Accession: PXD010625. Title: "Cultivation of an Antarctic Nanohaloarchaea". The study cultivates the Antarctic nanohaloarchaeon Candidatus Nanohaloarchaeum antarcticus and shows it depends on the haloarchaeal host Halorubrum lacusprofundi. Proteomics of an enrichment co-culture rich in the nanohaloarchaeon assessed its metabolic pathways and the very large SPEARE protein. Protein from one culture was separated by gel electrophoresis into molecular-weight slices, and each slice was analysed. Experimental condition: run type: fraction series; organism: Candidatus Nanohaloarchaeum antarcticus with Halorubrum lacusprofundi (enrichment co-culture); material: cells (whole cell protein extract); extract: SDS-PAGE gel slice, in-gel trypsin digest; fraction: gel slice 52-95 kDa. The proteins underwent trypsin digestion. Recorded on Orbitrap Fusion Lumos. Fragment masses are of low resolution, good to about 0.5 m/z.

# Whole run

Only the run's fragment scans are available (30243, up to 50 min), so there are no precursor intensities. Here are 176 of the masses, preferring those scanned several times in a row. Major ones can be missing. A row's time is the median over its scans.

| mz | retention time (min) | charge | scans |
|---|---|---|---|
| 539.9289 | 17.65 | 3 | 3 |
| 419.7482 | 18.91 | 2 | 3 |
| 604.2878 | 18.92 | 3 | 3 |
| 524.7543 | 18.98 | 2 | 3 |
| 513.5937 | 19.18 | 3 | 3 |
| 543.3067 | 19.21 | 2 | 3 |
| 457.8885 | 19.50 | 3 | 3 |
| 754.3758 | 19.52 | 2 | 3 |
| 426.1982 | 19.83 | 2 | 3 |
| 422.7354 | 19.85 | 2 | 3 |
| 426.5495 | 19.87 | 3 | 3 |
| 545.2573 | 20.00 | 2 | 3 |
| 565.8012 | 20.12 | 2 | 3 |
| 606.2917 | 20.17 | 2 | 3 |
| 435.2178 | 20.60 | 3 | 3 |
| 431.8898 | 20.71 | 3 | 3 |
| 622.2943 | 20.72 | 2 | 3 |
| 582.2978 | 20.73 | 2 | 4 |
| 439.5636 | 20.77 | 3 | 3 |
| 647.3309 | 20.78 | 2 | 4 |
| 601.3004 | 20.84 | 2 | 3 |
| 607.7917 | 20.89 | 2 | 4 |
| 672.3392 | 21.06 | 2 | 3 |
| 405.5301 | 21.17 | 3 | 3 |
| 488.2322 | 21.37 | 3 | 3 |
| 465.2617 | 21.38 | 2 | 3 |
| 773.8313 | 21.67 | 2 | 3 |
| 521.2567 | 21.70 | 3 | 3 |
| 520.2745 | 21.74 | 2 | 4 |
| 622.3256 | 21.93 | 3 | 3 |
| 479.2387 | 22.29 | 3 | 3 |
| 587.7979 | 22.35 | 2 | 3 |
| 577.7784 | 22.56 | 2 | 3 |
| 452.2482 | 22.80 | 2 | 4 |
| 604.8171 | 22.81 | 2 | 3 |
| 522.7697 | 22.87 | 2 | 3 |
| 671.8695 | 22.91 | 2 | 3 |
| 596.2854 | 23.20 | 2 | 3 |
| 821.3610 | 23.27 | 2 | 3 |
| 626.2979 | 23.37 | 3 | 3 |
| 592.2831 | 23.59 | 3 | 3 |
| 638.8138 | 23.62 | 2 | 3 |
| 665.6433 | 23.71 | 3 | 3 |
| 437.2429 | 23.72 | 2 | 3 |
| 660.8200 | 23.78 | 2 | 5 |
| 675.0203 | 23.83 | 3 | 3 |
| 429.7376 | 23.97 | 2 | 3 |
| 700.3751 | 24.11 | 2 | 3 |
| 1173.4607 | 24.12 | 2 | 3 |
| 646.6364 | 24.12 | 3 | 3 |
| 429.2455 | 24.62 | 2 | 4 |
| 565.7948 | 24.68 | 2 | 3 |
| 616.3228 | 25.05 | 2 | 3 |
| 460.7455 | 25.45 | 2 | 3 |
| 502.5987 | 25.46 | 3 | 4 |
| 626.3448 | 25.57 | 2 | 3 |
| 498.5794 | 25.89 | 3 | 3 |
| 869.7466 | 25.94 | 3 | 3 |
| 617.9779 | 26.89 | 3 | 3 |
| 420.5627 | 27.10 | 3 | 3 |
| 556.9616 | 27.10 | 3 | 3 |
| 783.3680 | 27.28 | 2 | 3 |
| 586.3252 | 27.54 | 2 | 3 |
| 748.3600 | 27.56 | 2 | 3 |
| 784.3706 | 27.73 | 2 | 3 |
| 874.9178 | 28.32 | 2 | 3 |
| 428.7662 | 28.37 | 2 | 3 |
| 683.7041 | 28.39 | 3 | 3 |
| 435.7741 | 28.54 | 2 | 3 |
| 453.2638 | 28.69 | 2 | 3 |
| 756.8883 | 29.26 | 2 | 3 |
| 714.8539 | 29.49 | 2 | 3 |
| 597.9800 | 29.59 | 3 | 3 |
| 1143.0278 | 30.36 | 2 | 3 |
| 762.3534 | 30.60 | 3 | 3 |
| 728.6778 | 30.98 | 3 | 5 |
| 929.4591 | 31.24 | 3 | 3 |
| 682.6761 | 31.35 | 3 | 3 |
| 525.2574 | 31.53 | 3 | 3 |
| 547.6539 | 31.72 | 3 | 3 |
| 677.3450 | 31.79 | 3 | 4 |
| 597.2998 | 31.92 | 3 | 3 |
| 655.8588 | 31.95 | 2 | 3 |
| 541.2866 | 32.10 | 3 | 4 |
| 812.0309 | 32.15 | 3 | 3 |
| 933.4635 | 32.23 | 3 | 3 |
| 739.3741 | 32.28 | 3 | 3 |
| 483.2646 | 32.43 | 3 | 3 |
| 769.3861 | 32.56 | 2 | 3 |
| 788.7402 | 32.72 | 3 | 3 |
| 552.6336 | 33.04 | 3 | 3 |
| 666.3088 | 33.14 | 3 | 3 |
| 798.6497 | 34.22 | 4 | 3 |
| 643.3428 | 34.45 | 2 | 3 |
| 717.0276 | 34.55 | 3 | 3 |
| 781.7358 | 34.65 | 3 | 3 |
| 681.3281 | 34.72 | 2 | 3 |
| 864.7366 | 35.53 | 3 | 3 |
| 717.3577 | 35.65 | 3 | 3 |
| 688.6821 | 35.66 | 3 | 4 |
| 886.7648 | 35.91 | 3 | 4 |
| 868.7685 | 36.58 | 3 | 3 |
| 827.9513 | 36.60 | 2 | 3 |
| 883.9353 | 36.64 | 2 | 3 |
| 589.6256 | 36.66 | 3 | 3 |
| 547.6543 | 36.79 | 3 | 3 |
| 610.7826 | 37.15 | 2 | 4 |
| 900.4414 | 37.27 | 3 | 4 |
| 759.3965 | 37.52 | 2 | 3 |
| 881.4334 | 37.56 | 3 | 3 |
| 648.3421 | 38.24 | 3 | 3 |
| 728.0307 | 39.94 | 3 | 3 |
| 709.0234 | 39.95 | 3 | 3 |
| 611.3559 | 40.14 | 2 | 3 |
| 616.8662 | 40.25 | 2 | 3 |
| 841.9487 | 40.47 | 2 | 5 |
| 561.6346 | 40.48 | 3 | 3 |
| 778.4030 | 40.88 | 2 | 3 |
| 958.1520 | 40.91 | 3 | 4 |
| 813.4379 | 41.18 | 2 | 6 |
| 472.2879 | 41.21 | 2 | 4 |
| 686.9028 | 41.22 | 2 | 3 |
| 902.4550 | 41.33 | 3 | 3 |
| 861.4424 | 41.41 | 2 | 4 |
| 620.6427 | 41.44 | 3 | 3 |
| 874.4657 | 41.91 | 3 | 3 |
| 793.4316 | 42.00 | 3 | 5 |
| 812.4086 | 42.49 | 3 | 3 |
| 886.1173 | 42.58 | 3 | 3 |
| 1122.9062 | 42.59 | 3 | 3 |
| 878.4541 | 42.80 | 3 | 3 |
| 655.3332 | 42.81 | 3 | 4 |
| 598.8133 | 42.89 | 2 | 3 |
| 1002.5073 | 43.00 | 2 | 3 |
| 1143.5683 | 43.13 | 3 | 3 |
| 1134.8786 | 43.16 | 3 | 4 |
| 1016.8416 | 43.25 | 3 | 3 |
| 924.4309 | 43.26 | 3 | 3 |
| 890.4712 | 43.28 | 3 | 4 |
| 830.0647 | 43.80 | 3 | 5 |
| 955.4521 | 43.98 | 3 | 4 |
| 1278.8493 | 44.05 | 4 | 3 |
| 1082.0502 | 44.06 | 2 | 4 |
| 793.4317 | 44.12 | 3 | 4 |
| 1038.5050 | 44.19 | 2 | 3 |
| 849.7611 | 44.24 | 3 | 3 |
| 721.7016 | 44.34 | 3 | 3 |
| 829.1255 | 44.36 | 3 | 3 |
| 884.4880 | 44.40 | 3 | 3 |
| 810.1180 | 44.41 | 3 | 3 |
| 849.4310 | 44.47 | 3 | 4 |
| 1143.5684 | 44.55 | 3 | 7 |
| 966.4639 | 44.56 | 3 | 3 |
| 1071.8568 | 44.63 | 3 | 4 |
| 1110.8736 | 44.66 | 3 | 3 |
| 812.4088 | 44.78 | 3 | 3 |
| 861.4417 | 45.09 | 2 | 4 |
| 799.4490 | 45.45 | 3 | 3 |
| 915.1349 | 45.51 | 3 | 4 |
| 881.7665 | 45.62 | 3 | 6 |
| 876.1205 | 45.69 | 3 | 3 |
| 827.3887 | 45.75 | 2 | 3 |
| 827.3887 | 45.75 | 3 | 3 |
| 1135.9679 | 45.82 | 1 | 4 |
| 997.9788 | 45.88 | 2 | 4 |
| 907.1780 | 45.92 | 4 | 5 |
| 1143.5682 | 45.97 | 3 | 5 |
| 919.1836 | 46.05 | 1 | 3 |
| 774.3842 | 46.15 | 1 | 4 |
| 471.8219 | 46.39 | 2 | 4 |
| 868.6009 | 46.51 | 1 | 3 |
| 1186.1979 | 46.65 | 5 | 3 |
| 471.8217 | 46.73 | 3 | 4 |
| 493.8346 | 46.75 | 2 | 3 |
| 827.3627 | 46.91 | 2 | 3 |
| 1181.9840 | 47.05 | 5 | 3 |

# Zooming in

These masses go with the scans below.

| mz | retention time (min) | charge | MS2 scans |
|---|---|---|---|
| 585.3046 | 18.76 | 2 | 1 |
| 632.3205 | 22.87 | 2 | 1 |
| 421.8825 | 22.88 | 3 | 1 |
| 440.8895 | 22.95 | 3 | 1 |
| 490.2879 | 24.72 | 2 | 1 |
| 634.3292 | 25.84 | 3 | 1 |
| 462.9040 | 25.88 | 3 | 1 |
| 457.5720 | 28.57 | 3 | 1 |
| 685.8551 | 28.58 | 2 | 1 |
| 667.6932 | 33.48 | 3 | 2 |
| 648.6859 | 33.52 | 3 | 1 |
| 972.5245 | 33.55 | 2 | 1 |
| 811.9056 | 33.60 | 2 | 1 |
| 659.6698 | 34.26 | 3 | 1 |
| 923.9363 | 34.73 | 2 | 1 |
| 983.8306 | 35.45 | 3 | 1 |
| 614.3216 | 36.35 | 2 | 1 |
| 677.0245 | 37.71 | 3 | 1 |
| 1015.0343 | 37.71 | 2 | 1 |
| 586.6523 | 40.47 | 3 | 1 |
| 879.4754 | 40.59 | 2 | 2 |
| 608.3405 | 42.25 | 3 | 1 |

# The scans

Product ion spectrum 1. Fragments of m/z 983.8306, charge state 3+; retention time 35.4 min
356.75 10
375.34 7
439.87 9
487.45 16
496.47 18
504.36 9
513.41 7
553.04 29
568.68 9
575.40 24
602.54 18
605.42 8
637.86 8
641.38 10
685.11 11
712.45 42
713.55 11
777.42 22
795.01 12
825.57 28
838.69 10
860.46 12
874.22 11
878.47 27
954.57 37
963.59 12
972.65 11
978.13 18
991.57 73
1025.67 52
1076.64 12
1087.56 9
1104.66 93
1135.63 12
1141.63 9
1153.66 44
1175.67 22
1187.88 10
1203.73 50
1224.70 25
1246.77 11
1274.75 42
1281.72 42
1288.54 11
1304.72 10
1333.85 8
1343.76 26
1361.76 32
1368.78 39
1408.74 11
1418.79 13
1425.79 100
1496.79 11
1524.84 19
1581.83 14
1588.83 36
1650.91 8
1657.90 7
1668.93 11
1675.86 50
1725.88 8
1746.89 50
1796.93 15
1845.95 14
Matched peaks: y3 at 375.34; y4 at 504.36; y5 at 575.40; y6 at 712.45; y6 2+ at 356.75; y7 at 825.57; y8 at 954.57; y9 at 1025.67; y9 2+ at 513.41; y10 at 1153.66; y11 at 1224.70; y12 at 1281.72; y12 2+ at 641.38; y13 at 1368.78; y13 2+ at 685.11; y14 at 1425.79; y15 at 1588.83; y15 2+ at 795.01; y16 at 1675.86; y16 2+ at 838.69; y17 at 1746.89; y17 2+ at 874.22; y18 at 1845.95; b5 at 605.42; b7 at 777.42; b8 at 878.47; b8 2+ at 439.87; b9 at 991.57; b9 2+ at 496.47; b10 at 1104.66; b10 2+ at 553.04; b11 at 1203.73; b11 2+ at 602.54; b12 at 1274.75; b12 2+ at 637.86; b13 at 1361.76; b14 at 1524.84; b15 at 1581.83; b16 at 1668.93; b17 at 1725.88; b18 at 1796.93; b25 2+ at 1288.54; y16-H2O at 1657.90; b8-H2O at 860.46; b13-H2O at 1343.76; b16-H2O at 1650.91; a10 at 1076.64; a11 at 1175.67; a12 at 1246.77; a13 at 1333.85; y21 2+ or b10-NH3 at 1087.56; y10-H2O or y22-H2O 2+ at 1135.63; y14-NH3 or y27-H2O 2+ at 1408.74; precursor-H2O 3+ at 978.13
Top hit: DRSFVGDTLLVASYGSGAQAEIHAETVR
Conf.: 95%

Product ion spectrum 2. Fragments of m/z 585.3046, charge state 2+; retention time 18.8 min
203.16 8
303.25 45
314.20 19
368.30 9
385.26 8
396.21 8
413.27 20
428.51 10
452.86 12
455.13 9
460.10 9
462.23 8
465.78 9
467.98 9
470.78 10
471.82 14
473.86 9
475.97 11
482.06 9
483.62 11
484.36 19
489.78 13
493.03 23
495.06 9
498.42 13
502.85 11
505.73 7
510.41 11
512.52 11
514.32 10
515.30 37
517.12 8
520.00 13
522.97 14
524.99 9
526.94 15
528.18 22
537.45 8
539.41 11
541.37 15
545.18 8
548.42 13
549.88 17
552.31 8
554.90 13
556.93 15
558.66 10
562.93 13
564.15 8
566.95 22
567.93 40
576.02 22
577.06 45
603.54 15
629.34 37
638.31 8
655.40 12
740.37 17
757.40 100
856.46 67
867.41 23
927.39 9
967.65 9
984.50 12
Matched peaks: y2 at 303.25; y4 at 515.30; y5 at 629.34; y6 at 757.40; y7 at 856.46; y8 at 984.50; y8 2+ at 493.03; y10 2+ at 556.93; b4 at 314.20; b5 at 413.27; b6 at 541.37; b7 at 655.40; b9 at 867.41; y6-NH3 at 740.37; b5-NH3 at 396.21; b7-NH3 at 638.31; a5 at 385.26
Top hit: GGAQVQNPDKR
Conf.: 99%

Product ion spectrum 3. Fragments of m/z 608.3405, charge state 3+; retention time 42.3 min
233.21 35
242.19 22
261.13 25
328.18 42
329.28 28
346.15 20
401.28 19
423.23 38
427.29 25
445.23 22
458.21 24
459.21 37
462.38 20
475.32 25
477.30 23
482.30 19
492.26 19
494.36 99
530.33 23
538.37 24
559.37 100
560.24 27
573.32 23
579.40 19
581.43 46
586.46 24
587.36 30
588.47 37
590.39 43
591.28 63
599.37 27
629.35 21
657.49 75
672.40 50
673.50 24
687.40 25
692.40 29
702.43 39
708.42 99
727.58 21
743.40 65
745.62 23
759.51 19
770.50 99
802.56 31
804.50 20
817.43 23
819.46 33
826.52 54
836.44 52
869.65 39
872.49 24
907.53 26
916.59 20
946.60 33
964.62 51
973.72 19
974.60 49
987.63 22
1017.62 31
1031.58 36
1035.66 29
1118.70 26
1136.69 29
Matched peaks: y3 at 423.23; y4 at 494.36; y6 at 708.42; y7 at 836.44; y8 at 907.53; y9 at 964.62; y10 at 1035.66; y11 at 1136.69; b2 at 261.13; b4 at 475.32; b5 at 588.47; b6 at 687.40; b9 at 916.59; b9 2+ at 459.21; b10 at 987.63; y4-NH3 at 477.30; b7-H2O at 770.50; a2 at 233.21
Top hit: LFVDLVTAGAQTLAFTR
Conf.: 99%

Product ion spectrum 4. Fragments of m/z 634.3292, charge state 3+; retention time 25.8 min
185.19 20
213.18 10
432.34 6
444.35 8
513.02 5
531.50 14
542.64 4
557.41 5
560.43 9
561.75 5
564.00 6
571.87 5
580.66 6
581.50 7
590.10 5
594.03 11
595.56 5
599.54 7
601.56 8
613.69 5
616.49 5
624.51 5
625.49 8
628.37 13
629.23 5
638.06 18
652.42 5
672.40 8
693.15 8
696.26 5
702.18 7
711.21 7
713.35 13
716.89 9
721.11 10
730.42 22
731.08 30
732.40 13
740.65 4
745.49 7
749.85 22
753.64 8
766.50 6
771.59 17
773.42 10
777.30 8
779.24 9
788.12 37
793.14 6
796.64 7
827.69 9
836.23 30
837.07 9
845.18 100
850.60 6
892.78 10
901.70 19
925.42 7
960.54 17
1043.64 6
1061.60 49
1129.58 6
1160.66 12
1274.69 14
Matched peaks: y4 at 432.34; y5 at 560.43; y7 at 732.40; y9 at 960.54; y10 at 1061.60; y10 2+ at 531.50; y11 at 1160.66; y12 at 1274.69; y12 2+ at 638.06; y13 2+ at 702.18; y14 2+ at 730.42; y15 2+ at 788.12; y16 2+ at 845.18; y17 2+ at 901.70; y17 3+ at 601.56; b2 at 213.18; y10-H2O at 1043.64; y11-H2O 2+ at 571.87; a2 at 185.19; a7 at 713.35; precursor-H2O 3+ at 628.37
Top hit: VLNDGQNVTLDGDKGTVR
Conf.: 99%

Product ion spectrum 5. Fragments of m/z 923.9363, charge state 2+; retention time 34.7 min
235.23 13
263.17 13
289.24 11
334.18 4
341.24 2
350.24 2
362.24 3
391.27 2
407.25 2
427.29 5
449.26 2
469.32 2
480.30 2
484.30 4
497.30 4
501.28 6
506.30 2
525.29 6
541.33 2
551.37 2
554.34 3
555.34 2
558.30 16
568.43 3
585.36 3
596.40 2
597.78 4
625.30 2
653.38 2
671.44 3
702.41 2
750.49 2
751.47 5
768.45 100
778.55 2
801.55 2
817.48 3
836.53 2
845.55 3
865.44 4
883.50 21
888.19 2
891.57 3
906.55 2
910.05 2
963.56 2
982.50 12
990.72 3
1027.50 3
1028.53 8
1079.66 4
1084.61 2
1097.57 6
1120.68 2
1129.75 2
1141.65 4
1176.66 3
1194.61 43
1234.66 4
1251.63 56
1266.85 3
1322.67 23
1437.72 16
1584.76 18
Matched peaks: y2 at 289.24; y4 at 501.28; y5 at 558.30; y6 at 671.44; y7 at 768.45; y8 at 883.50; y9 at 982.50; y10 at 1097.57; y11 at 1194.61; y11 2+ at 597.78; y12 at 1251.63; y13 at 1322.67; y14 at 1437.72; y15 at 1584.76; b2 at 263.17; b4 at 525.29; b5 at 596.40; y4-NH3 at 484.30; y5-NH3 at 541.33; y7-NH3 at 751.47; y12-NH3 at 1234.66; a2 at 235.23; a4 at 497.30; a5 at 568.43; a6 at 625.30
Top hit: YVFDAGPDVDPLGPDNR
Conf.: 99%

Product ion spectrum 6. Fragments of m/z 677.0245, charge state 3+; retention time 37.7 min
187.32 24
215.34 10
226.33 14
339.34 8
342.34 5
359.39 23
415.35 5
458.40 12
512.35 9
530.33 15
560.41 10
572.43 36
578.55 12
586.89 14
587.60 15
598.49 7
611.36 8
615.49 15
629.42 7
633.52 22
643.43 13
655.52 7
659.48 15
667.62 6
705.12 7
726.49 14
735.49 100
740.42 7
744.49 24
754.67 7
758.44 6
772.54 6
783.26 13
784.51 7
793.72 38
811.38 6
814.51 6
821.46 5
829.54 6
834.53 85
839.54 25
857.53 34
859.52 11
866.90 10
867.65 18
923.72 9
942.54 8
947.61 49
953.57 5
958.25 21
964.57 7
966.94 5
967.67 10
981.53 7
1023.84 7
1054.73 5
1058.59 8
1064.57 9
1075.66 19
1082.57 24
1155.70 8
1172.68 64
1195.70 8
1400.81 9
Matched peaks: y3 at 359.39; y4 at 458.40; y5 at 572.43; y6 at 735.49; y7 at 834.53; y8 at 947.61; y9 at 1075.66; y10 at 1172.68; y10 2+ at 586.89; y11 2+ at 643.43; y12 at 1400.81; y17 2+ at 964.57; b2 at 215.34; b5 at 530.33; b6 at 629.42; b7 at 744.49; b8 at 857.53; b10 at 1082.57; b11 at 1195.70; b11 2+ at 598.49; y3-NH3 at 342.34; y9-NH3 at 1058.59; y10-NH3 at 1155.70; b5-H2O at 512.35; b6-H2O at 611.36; b7-H2O at 726.49; b8-H2O at 839.54; b10-H2O at 1064.57; a2 at 187.32; a8 at 829.54
Top hit: TIADEVDLPQIVYNVPSR
Conf.: 99%

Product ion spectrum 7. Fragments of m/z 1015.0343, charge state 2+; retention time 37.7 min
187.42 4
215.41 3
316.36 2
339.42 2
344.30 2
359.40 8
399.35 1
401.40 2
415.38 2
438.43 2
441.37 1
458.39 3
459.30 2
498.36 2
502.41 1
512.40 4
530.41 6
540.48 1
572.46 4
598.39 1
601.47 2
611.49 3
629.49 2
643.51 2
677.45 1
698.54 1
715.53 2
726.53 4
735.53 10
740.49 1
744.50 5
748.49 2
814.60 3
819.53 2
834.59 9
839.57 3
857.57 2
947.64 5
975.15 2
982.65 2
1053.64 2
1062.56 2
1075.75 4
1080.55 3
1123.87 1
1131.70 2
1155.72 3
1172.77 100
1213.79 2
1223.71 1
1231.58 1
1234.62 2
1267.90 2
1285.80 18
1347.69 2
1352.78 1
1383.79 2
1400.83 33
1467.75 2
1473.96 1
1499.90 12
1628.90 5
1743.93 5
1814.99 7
Same neutral mass as scan 6, in a different charge state and at about the same time. Recurring here: scan 6's y5, y6, y7, y8, y9, y10, y11 2+ and y12.
Matched peaks: y3 at 359.40; y4 at 458.39; y5 at 572.46; y6 at 735.53; y7 at 834.59; y8 at 947.64; y9 at 1075.75; y10 at 1172.77; y11 at 1285.80; y11 2+ at 643.51; y12 at 1400.83; y13 at 1499.90; y14 at 1628.90; y15 at 1743.93; y16 at 1814.99; b2 at 215.41; b4 at 401.40; b5 at 530.41; b7 at 744.50; b8 at 857.57; y10-NH3 at 1155.72; b5-H2O at 512.40; b6-H2O at 611.49; b7-H2O at 726.53; b8-H2O at 839.57; a2 at 187.42
Top hit: TIADEVDLPQIVYNVPSR
Conf.: 99%

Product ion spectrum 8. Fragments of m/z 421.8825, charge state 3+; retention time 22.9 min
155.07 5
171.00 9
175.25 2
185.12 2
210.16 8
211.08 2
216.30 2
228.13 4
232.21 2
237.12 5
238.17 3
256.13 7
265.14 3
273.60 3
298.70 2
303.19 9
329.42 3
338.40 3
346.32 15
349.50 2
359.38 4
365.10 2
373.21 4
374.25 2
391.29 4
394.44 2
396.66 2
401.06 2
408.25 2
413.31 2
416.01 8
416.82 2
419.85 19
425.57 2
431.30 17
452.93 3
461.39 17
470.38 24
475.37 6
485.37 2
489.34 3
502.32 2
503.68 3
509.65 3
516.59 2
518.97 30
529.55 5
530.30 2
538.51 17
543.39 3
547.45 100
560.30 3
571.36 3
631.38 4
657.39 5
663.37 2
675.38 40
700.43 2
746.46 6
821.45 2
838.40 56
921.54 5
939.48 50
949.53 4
Matched peaks: y1 at 175.25; y2 at 232.21; y3 at 303.19; y4 at 431.30; y6 at 675.38; y6 2+ at 338.40; y7 at 838.40; y7 2+ at 419.85; y8 at 939.48; y8 2+ at 470.38; y9 2+ at 518.97; y9 3+ at 346.32; y10 2+ at 547.45; b2 at 171.00; b3 at 228.13; y6-H2O at 657.39; y8-H2O 2+ at 461.39; y10-H2O 2+ at 538.51; b3-H2O at 210.16; precursor-H2O 3+ at 416.01
Top hit: GIGPTYEDKAGR
Conf.: 99%

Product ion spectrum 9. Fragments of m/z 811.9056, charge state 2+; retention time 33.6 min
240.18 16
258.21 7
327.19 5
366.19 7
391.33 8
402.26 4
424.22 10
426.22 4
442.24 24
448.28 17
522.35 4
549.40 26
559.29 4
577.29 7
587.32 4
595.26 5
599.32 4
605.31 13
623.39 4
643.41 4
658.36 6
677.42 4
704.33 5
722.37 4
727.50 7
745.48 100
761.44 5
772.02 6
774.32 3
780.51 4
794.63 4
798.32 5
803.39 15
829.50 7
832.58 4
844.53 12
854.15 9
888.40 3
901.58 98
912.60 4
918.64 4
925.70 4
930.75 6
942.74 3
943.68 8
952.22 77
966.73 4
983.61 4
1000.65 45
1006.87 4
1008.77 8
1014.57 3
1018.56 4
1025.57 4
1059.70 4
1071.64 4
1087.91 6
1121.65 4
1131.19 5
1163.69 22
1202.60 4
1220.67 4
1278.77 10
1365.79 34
Matched peaks: y3 at 391.33; y4 at 448.28; y5 at 549.40; y7 at 745.48; y8 at 844.53; y9 at 901.58; y10 at 1000.65; y11 at 1163.69; y12 at 1278.77; y13 at 1365.79; b2 at 258.21; b5 at 623.39; b6 at 722.37; y7-H2O at 727.50; y10-NH3 at 983.61; b2-H2O at 240.18; b3-H2O at 327.19; b4-H2O at 442.24; b5-H2O at 605.31; b6-H2O at 704.33; b7-H2O at 761.44; a5 at 595.26
Top hit: EQSDYVGVPVTGPFK
Conf.: 99%

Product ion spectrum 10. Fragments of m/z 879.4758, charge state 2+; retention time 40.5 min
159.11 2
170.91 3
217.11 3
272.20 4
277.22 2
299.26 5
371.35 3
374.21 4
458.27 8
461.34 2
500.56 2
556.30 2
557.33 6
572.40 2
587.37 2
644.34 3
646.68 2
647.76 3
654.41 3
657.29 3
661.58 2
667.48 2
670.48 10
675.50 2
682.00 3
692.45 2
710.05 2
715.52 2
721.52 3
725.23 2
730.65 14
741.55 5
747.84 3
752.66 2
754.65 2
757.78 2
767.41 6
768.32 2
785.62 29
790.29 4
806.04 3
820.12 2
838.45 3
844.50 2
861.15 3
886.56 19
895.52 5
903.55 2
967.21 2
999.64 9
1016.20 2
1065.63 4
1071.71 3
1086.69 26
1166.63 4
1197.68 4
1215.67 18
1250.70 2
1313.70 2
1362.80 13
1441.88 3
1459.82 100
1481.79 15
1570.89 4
Matched peaks: y2 at 272.20; y3 at 371.35; y4 at 458.27; y5 at 557.33; y6 at 670.48; y8 at 886.56; y9 at 999.64; y9 2+ at 500.56; y10 at 1086.69; y11 at 1215.67; y12 at 1362.80; y12 2+ at 682.00; y13 at 1459.82; y13 2+ at 730.65; b3 at 299.26; y7-H2O at 767.41; y11-H2O at 1197.68; y13-H2O at 1441.88; y14-NH3 at 1570.89; b6-H2O at 654.41; b7-H2O at 741.55; a6 at 644.34; y7 or y14-H2O 2+ at 785.62; y7-H2O isotope at 768.32
Top hit: AVQPFESLTDLVSVPR
Conf.: 99%

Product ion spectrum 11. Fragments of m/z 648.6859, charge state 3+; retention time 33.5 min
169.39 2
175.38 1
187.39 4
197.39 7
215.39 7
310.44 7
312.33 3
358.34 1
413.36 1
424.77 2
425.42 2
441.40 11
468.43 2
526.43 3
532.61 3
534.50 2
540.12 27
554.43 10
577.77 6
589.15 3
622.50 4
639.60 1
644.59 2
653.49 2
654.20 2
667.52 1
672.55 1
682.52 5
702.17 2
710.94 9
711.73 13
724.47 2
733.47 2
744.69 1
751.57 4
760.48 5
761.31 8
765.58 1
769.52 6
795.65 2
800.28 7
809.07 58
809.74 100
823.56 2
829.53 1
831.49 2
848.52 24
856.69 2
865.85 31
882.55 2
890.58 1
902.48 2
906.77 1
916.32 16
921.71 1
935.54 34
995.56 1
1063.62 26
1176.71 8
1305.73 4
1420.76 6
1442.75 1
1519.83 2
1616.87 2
Matched peaks: y5 at 622.50; y7 at 848.52; y7 2+ at 424.77; y8 at 935.54; y9 at 1063.62; y9 2+ at 532.61; y10 at 1176.71; y11 at 1305.73; y12 at 1420.76; y12 2+ at 710.94; y13 at 1519.83; y13 2+ at 760.48; y14 at 1616.87; y14 2+ at 809.07; y15 2+ at 865.85; y16 2+ at 916.32; b2 at 215.39; b4 at 425.42; b8 2+ at 441.40; y11-H2O 2+ at 644.59; y15-H2O 2+ at 856.69; b3-H2O at 310.44
Top hit: ITIPVDEIKSPESNFVR
Conf.: 99%

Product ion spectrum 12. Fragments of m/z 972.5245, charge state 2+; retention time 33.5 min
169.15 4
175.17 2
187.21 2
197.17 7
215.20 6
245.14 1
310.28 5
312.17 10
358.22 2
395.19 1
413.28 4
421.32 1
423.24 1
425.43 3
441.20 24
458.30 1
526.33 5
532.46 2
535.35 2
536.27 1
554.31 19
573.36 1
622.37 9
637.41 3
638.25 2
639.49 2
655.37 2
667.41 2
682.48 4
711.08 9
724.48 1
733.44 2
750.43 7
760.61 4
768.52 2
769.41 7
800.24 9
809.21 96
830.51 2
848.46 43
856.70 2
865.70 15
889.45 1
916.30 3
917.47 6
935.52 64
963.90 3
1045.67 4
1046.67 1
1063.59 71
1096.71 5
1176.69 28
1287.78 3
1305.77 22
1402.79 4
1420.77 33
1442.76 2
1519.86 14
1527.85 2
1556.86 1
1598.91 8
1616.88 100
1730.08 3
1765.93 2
Same neutral mass as scan 11, in a different charge state and at about the same time. The peaks in common include that scan's y12, y12 2+, y13, y13 2+, y14, y14 2+, y15 2+ and y16 2+.
Matched peaks: y1 at 175.17; y3 at 421.32; y4 at 535.35; y5 at 622.37; y7 at 848.46; y8 at 935.52; y9 at 1063.59; y9 2+ at 532.46; y10 at 1176.69; y11 at 1305.77; y12 at 1420.77; y12 2+ at 711.08; y13 at 1519.86; y13 2+ at 760.61; y14 at 1616.88; y14 2+ at 809.21; y15 at 1730.08; y15 2+ at 865.70; y16 2+ at 916.30; b2 at 215.20; b4 at 425.43; b7 at 768.52; b10 at 1096.71; y6-H2O at 733.44; y7-H2O at 830.51; y8-H2O at 917.47; y9-H2O at 1045.67; y11-H2O at 1287.78; y12-H2O at 1402.79; y14-H2O at 1598.91; y14-H2O 2+ at 800.24; y15-H2O 2+ at 856.70; b2-H2O at 197.17; b3-H2O at 310.28; b7-H2O at 750.43; a2 at 187.21
Top hit: ITIPVDEIKSPESNFVR
Conf.: 99%

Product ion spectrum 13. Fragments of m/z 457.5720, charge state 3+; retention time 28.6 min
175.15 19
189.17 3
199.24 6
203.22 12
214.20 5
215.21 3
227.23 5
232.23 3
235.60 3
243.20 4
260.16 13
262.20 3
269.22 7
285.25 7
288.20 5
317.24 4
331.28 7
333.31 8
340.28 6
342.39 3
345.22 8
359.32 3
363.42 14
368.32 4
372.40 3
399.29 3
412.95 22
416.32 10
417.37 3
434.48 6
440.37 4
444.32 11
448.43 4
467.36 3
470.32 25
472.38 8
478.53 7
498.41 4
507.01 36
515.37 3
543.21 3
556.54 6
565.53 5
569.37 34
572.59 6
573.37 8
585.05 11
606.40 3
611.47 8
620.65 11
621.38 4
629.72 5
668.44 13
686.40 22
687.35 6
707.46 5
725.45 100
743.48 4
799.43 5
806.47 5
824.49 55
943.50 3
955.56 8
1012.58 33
Matched peaks: y1 at 175.15; y2 at 262.20; y3 at 333.31; y4 at 470.32; y5 at 569.37; y5 2+ at 285.25; y6 at 668.44; y7 at 725.45; y7 2+ at 363.42; y8 at 824.49; y8 2+ at 412.95; y9 at 955.56; y10 at 1012.58; y10 2+ at 507.01; y11 2+ at 556.54; y12 2+ at 585.05; y13 2+ at 620.65; b2 at 203.22; b3 at 260.16; b4 at 359.32; b5 at 416.32; y7-H2O at 707.46; y8-H2O at 806.47; a3 at 232.23; b5 isotope at 417.37
Top hit: MAGVGMVGVVHASR
Conf.: 99%

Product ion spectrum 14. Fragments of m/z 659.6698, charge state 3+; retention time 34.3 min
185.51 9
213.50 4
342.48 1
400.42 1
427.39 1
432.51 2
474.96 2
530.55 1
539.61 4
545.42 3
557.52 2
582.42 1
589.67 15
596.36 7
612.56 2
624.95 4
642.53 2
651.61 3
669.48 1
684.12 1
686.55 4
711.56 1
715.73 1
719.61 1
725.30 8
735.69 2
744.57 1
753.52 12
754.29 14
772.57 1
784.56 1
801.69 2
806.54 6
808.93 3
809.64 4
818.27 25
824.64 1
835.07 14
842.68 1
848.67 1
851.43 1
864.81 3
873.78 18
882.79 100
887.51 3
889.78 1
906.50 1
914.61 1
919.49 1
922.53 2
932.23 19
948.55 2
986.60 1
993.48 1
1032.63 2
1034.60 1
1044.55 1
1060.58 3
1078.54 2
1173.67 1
Matched peaks: y5 at 686.55; y7 2+ at 474.96; y11 2+ at 725.30; y12 2+ at 753.52; y13 2+ at 818.27; y14 2+ at 882.79; y15 2+ at 932.23; y8-NH3 at 1060.58; y13-H2O 2+ at 808.93; y14-H2O 2+ or y14-NH3 2+ at 873.78
Top hit: LVEEGEEIEFDEIRIR with an M+1 precursor
Conf.: 99%

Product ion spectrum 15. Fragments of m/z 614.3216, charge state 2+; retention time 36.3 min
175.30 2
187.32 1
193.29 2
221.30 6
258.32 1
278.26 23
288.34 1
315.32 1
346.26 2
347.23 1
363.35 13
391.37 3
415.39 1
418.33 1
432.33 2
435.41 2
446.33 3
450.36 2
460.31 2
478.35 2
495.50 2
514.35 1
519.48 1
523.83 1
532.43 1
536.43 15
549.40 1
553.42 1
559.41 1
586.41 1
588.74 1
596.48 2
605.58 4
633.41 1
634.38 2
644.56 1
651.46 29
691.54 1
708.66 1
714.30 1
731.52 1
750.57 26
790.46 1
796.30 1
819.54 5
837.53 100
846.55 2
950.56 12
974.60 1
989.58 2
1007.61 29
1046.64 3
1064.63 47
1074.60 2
Matched peaks: y1 at 175.30; y3 at 435.41; y4 at 536.43; y5 at 651.46; y6 at 750.57; y7 at 837.53; y8 at 950.56; y9 at 1007.61; y10 at 1064.63; b2 at 221.30; b3 at 278.26; b4 at 391.37; b5 at 478.35; y7-H2O at 819.54; y9-H2O 2+ at 495.50; y10-H2O at 1046.64; a4 at 363.35; precursor-H2O 2+ at 605.58
Top hit: YGGLSVDTFLR
Conf.: 99%

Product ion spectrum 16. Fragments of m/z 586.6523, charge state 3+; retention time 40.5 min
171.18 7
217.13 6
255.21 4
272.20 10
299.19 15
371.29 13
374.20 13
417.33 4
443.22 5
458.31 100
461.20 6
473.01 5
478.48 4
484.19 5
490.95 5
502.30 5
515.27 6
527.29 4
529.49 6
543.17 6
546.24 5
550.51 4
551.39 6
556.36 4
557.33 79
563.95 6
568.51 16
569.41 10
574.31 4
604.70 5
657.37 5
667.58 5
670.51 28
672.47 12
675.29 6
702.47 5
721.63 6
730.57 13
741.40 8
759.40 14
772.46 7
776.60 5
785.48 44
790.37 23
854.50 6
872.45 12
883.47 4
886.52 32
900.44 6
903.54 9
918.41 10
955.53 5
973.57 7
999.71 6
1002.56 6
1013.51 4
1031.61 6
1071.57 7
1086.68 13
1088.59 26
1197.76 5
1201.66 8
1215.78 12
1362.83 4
Same neutral mass as scan 10, in a different charge state and at about the same time. The peaks in common include scan 10's y5, y6, y8, y9, y10, y11, y12 and y13 2+.
Matched peaks: y2 at 272.20; y3 at 371.29; y4 at 458.31; y5 at 557.33; y6 at 670.51; y7 at 785.48; y8 at 886.52; y9 at 999.71; y10 at 1086.68; y11 at 1215.78; y12 at 1362.83; y13 2+ at 730.57; b2 at 171.18; b3 at 299.19; b6 at 672.47; b7 at 759.40; b8 at 872.45; b9 at 973.57; b10 at 1088.59; b11 at 1201.66; y2-NH3 at 255.21; b7-H2O at 741.40; b8-H2O at 854.50; b9-H2O at 955.53; b9-H2O 2+ at 478.48; b10-NH3 at 1071.57
Top hit: AVQPFESLTDLVSVPR
Conf.: 99%

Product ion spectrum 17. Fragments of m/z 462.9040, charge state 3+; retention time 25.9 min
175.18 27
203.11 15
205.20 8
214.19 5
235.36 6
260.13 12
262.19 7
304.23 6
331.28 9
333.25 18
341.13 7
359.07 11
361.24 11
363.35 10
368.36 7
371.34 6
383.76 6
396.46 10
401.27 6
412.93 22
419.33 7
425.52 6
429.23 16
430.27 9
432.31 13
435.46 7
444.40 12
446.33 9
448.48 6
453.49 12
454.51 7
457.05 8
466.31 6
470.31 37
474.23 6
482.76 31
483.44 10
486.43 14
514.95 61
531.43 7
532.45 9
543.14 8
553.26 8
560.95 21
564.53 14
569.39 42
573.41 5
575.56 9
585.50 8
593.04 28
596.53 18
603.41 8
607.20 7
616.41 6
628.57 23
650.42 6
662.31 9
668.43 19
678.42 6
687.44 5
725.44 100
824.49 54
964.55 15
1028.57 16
Compared with scan 13, the neutral mass is about 16.00 Da heavier. The peaks in common include that scan's y3, y4, y5, y6, y7, y7 2+, y8 and y8 2+. Moved by the same mass, divided by the ion's charge: that scan's y10 to 1028.57, y10 2+ to 514.95, y11 2+ to 564.53, y12 2+ to 593.04, y13 2+ to 628.57.
Matched peaks: y1 at 175.18; y2 at 262.19; y3 at 333.25; y4 at 470.31; y5 at 569.39; y6 at 668.43; y7 at 725.44; y7 2+ at 363.35; y8 at 824.49; y8 2+ at 412.93; y9 2+ at 486.43; y10 at 1028.57; y10 2+ at 514.95; y11 2+ at 564.53; y12 2+ at 593.04; y13 2+ at 628.57; b2 at 203.11; b3 at 260.13; b4 at 359.07; b7 at 662.31; y6-H2O at 650.42; b4-H2O at 341.13
Top hit: MAGVGM[Oxidation]VGVVHASR
Conf.: 99%

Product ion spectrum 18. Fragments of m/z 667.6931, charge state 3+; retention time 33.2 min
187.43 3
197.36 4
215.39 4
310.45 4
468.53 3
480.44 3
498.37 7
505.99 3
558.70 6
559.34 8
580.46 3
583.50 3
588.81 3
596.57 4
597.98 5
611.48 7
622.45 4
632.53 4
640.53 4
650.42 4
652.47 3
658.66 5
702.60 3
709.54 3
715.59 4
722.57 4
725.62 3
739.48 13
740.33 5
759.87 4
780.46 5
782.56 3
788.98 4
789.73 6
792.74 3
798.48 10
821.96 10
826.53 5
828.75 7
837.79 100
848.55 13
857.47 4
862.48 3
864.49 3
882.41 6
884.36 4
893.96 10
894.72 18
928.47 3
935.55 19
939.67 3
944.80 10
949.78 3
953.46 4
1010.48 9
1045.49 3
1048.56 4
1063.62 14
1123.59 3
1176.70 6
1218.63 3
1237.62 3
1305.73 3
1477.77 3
Compared with scan 11, the neutral mass is about 57.02 Da heavier. The peaks in common include that scan's y5, y7, y8, y9, y10 and y11. Moved by the same mass, divided by the ion's charge: that scan's y12 to 1477.77, y12 2+ to 739.48, y13 2+ to 788.98, y14 2+ to 837.79, y15 2+ to 893.96.
Matched peaks: y5 at 622.45; y7 at 848.55; y8 at 935.55; y8 2+ at 468.53; y9 at 1063.62; y10 at 1176.70; y10 2+ at 588.81; y11 at 1305.73; y12 at 1477.77; y12 2+ at 739.48; y13 2+ at 788.98; y14 2+ at 837.79; y15 2+ at 893.96; y16 2+ at 944.80; b15 2+ at 864.49
Top hit: ITIPVD[Carbamidomethyl]EIKSPESNFVR
Conf.: 70%
Competing matches: ITIPVDE[Carbamidomethyl]IKSPESNFVR (confidence 20%)
The site of the modification is ambiguous.

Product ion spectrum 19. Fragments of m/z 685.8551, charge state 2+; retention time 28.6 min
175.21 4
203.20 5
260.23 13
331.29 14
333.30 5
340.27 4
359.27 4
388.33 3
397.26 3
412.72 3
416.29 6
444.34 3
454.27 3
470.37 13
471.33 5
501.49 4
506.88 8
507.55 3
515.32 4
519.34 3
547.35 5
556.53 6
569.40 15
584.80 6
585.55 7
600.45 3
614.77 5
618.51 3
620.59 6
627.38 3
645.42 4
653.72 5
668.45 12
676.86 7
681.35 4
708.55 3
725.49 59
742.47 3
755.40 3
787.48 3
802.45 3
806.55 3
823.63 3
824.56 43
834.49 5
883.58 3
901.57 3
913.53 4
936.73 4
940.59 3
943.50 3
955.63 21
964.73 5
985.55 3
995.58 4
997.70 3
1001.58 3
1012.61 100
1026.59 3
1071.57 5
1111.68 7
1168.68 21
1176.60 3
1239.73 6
The same neutral mass as scan 13, at another charge and at about the same time. Recurring here: that scan's y5, y6, y7, y8, y9, y10, y10 2+ and y11 2+.
Matched peaks: y3 at 333.30; y4 at 470.37; y5 at 569.40; y6 at 668.45; y7 at 725.49; y8 at 824.56; y9 at 955.63; y10 at 1012.61; y10 2+ at 506.88; y11 at 1111.68; y11 2+ at 556.53; y12 at 1168.68; y13 at 1239.73; b2 at 203.20; b3 at 260.23; b4 at 359.27; b5 at 416.29; b6 at 547.35; b9 at 802.45; b10 at 901.57; y7-NH3 at 708.55; y8-H2O at 806.55; y10-NH3 at 995.58; b10-H2O at 883.58; a4 at 331.29; a5 at 388.33; a6 at 519.34; y4 isotope at 471.33
Top hit: MAGVGMVGVVHASR
Conf.: 99%

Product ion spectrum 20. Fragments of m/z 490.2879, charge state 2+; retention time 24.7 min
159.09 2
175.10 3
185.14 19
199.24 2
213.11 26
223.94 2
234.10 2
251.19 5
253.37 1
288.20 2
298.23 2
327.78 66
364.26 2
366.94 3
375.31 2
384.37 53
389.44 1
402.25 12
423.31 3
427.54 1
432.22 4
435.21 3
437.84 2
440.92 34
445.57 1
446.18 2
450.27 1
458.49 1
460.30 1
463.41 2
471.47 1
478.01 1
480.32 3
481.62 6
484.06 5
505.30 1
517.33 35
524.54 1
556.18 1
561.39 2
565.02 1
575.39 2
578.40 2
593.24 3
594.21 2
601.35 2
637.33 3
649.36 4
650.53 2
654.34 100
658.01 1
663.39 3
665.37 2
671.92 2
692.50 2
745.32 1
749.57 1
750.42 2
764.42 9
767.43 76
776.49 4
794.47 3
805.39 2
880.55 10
Matched peaks: y1 at 175.10; y3 at 402.25; y4 at 517.33; y5 at 654.34; y5 2+ at 327.78; y6 at 767.43; y6 2+ at 384.37; y7 at 880.55; y7 2+ at 440.92; b2 at 213.11; b5 at 578.40; b7 at 805.39; y5-NH3 at 637.33; y6-NH3 at 750.42; a2 at 185.14
Top hit: VLIHDNIR
Conf.: 99%

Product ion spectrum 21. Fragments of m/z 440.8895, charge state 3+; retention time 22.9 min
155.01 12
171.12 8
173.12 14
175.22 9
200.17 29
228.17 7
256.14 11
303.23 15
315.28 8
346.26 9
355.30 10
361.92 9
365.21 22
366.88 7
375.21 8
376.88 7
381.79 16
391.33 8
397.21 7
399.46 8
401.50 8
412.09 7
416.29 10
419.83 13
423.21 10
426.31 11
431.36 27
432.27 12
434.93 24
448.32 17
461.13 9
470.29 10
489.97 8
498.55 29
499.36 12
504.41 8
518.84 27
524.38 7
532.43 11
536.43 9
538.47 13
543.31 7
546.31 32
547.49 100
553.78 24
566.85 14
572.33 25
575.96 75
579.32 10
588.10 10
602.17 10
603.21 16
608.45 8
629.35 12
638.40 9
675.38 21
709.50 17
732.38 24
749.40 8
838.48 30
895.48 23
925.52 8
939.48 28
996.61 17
Matched peaks: y1 at 175.22; y3 at 303.23; y4 at 431.36; y5 at 546.31; y6 at 732.38; y6 2+ at 366.88; y7 at 895.48; y7 2+ at 448.32; y8 at 996.61; y9 2+ at 547.49; y10 2+ at 575.96; b2 at 171.12; b3 at 228.17; b5 at 426.31; y8-H2O 2+ at 489.97; y9-H2O 2+ at 538.47; b10-H2O 2+ at 536.43; a3 at 200.17; precursor-H2O 3+ at 434.93
Top hit: GIGPTYE[Carbamidomethyl]DKAGR
Conf.: 35%
Competing matches: GIGPTYED[Carbamidomethyl]KAGR (confidence 30%); something unlisted (confidence 35%)
The site of the modification is ambiguous.

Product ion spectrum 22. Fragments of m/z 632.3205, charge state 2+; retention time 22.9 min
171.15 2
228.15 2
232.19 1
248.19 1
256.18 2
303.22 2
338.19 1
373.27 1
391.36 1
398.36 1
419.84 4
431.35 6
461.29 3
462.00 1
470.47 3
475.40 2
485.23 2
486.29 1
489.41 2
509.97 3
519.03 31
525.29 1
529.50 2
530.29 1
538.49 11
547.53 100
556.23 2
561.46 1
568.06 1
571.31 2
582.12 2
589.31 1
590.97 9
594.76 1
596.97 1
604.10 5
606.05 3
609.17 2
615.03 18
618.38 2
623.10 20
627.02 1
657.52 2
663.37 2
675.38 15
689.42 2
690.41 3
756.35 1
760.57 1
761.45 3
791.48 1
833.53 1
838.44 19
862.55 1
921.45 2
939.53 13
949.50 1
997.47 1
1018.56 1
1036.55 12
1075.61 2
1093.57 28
Same neutral mass as scan 8, in a different charge state and at about the same time. Recurring here: scan 8's y4, y6, y7, y7 2+, y8, y8 2+, y9 2+ and y10 2+.
Matched peaks: y3 at 303.22; y4 at 431.35; y6 at 675.38; y7 at 838.44; y7 2+ at 419.84; y8 at 939.53; y8 2+ at 470.47; y9 at 1036.55; y9 2+ at 519.03; y10 at 1093.57; y10 2+ at 547.53; y11 2+ at 604.10; b2 at 171.15; y8-H2O 2+ at 461.29; y9-H2O 2+ at 509.97; y10-H2O 2+ at 538.49; a7 at 690.41; precursor-H2O 2+ at 623.10
Top hit: GIGPTYEDKAGR
Conf.: 99%

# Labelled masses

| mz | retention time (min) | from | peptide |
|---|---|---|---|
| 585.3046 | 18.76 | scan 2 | GGAQVQNPDKR |
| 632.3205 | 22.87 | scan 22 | GIGPTYEDKAGR |
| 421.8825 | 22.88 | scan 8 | GIGPTYEDKAGR |
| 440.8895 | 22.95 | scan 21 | GIGPTYE[Carbamidomethyl]DKAGR (only a guess) |
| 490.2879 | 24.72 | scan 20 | VLIHDNIR |
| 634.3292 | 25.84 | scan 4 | VLNDGQNVTLDGDKGTVR |
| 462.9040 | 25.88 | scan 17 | MAGVGM[Oxidation]VGVVHASR |
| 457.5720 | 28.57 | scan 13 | MAGVGMVGVVHASR |
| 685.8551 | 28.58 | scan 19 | MAGVGMVGVVHASR |
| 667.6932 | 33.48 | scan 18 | ITIPVD[Carbamidomethyl]EIKSPESNFVR (site uncertain) |
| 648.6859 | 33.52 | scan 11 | ITIPVDEIKSPESNFVR |
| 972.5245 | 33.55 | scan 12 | ITIPVDEIKSPESNFVR |
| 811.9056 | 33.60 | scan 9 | EQSDYVGVPVTGPFK |
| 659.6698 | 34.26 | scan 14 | LVEEGEEIEFDEIRIR with an M+1 precursor |
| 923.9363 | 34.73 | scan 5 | YVFDAGPDVDPLGPDNR |
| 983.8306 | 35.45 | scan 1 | DRSFVGDTLLVASYGSGAQAEIHAETVR |
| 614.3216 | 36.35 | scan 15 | YGGLSVDTFLR |
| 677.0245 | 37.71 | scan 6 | TIADEVDLPQIVYNVPSR |
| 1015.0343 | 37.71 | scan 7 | TIADEVDLPQIVYNVPSR |
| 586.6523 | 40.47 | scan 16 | AVQPFESLTDLVSVPR |
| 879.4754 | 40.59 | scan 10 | AVQPFESLTDLVSVPR |
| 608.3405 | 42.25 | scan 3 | LFVDLVTAGAQTLAFTR |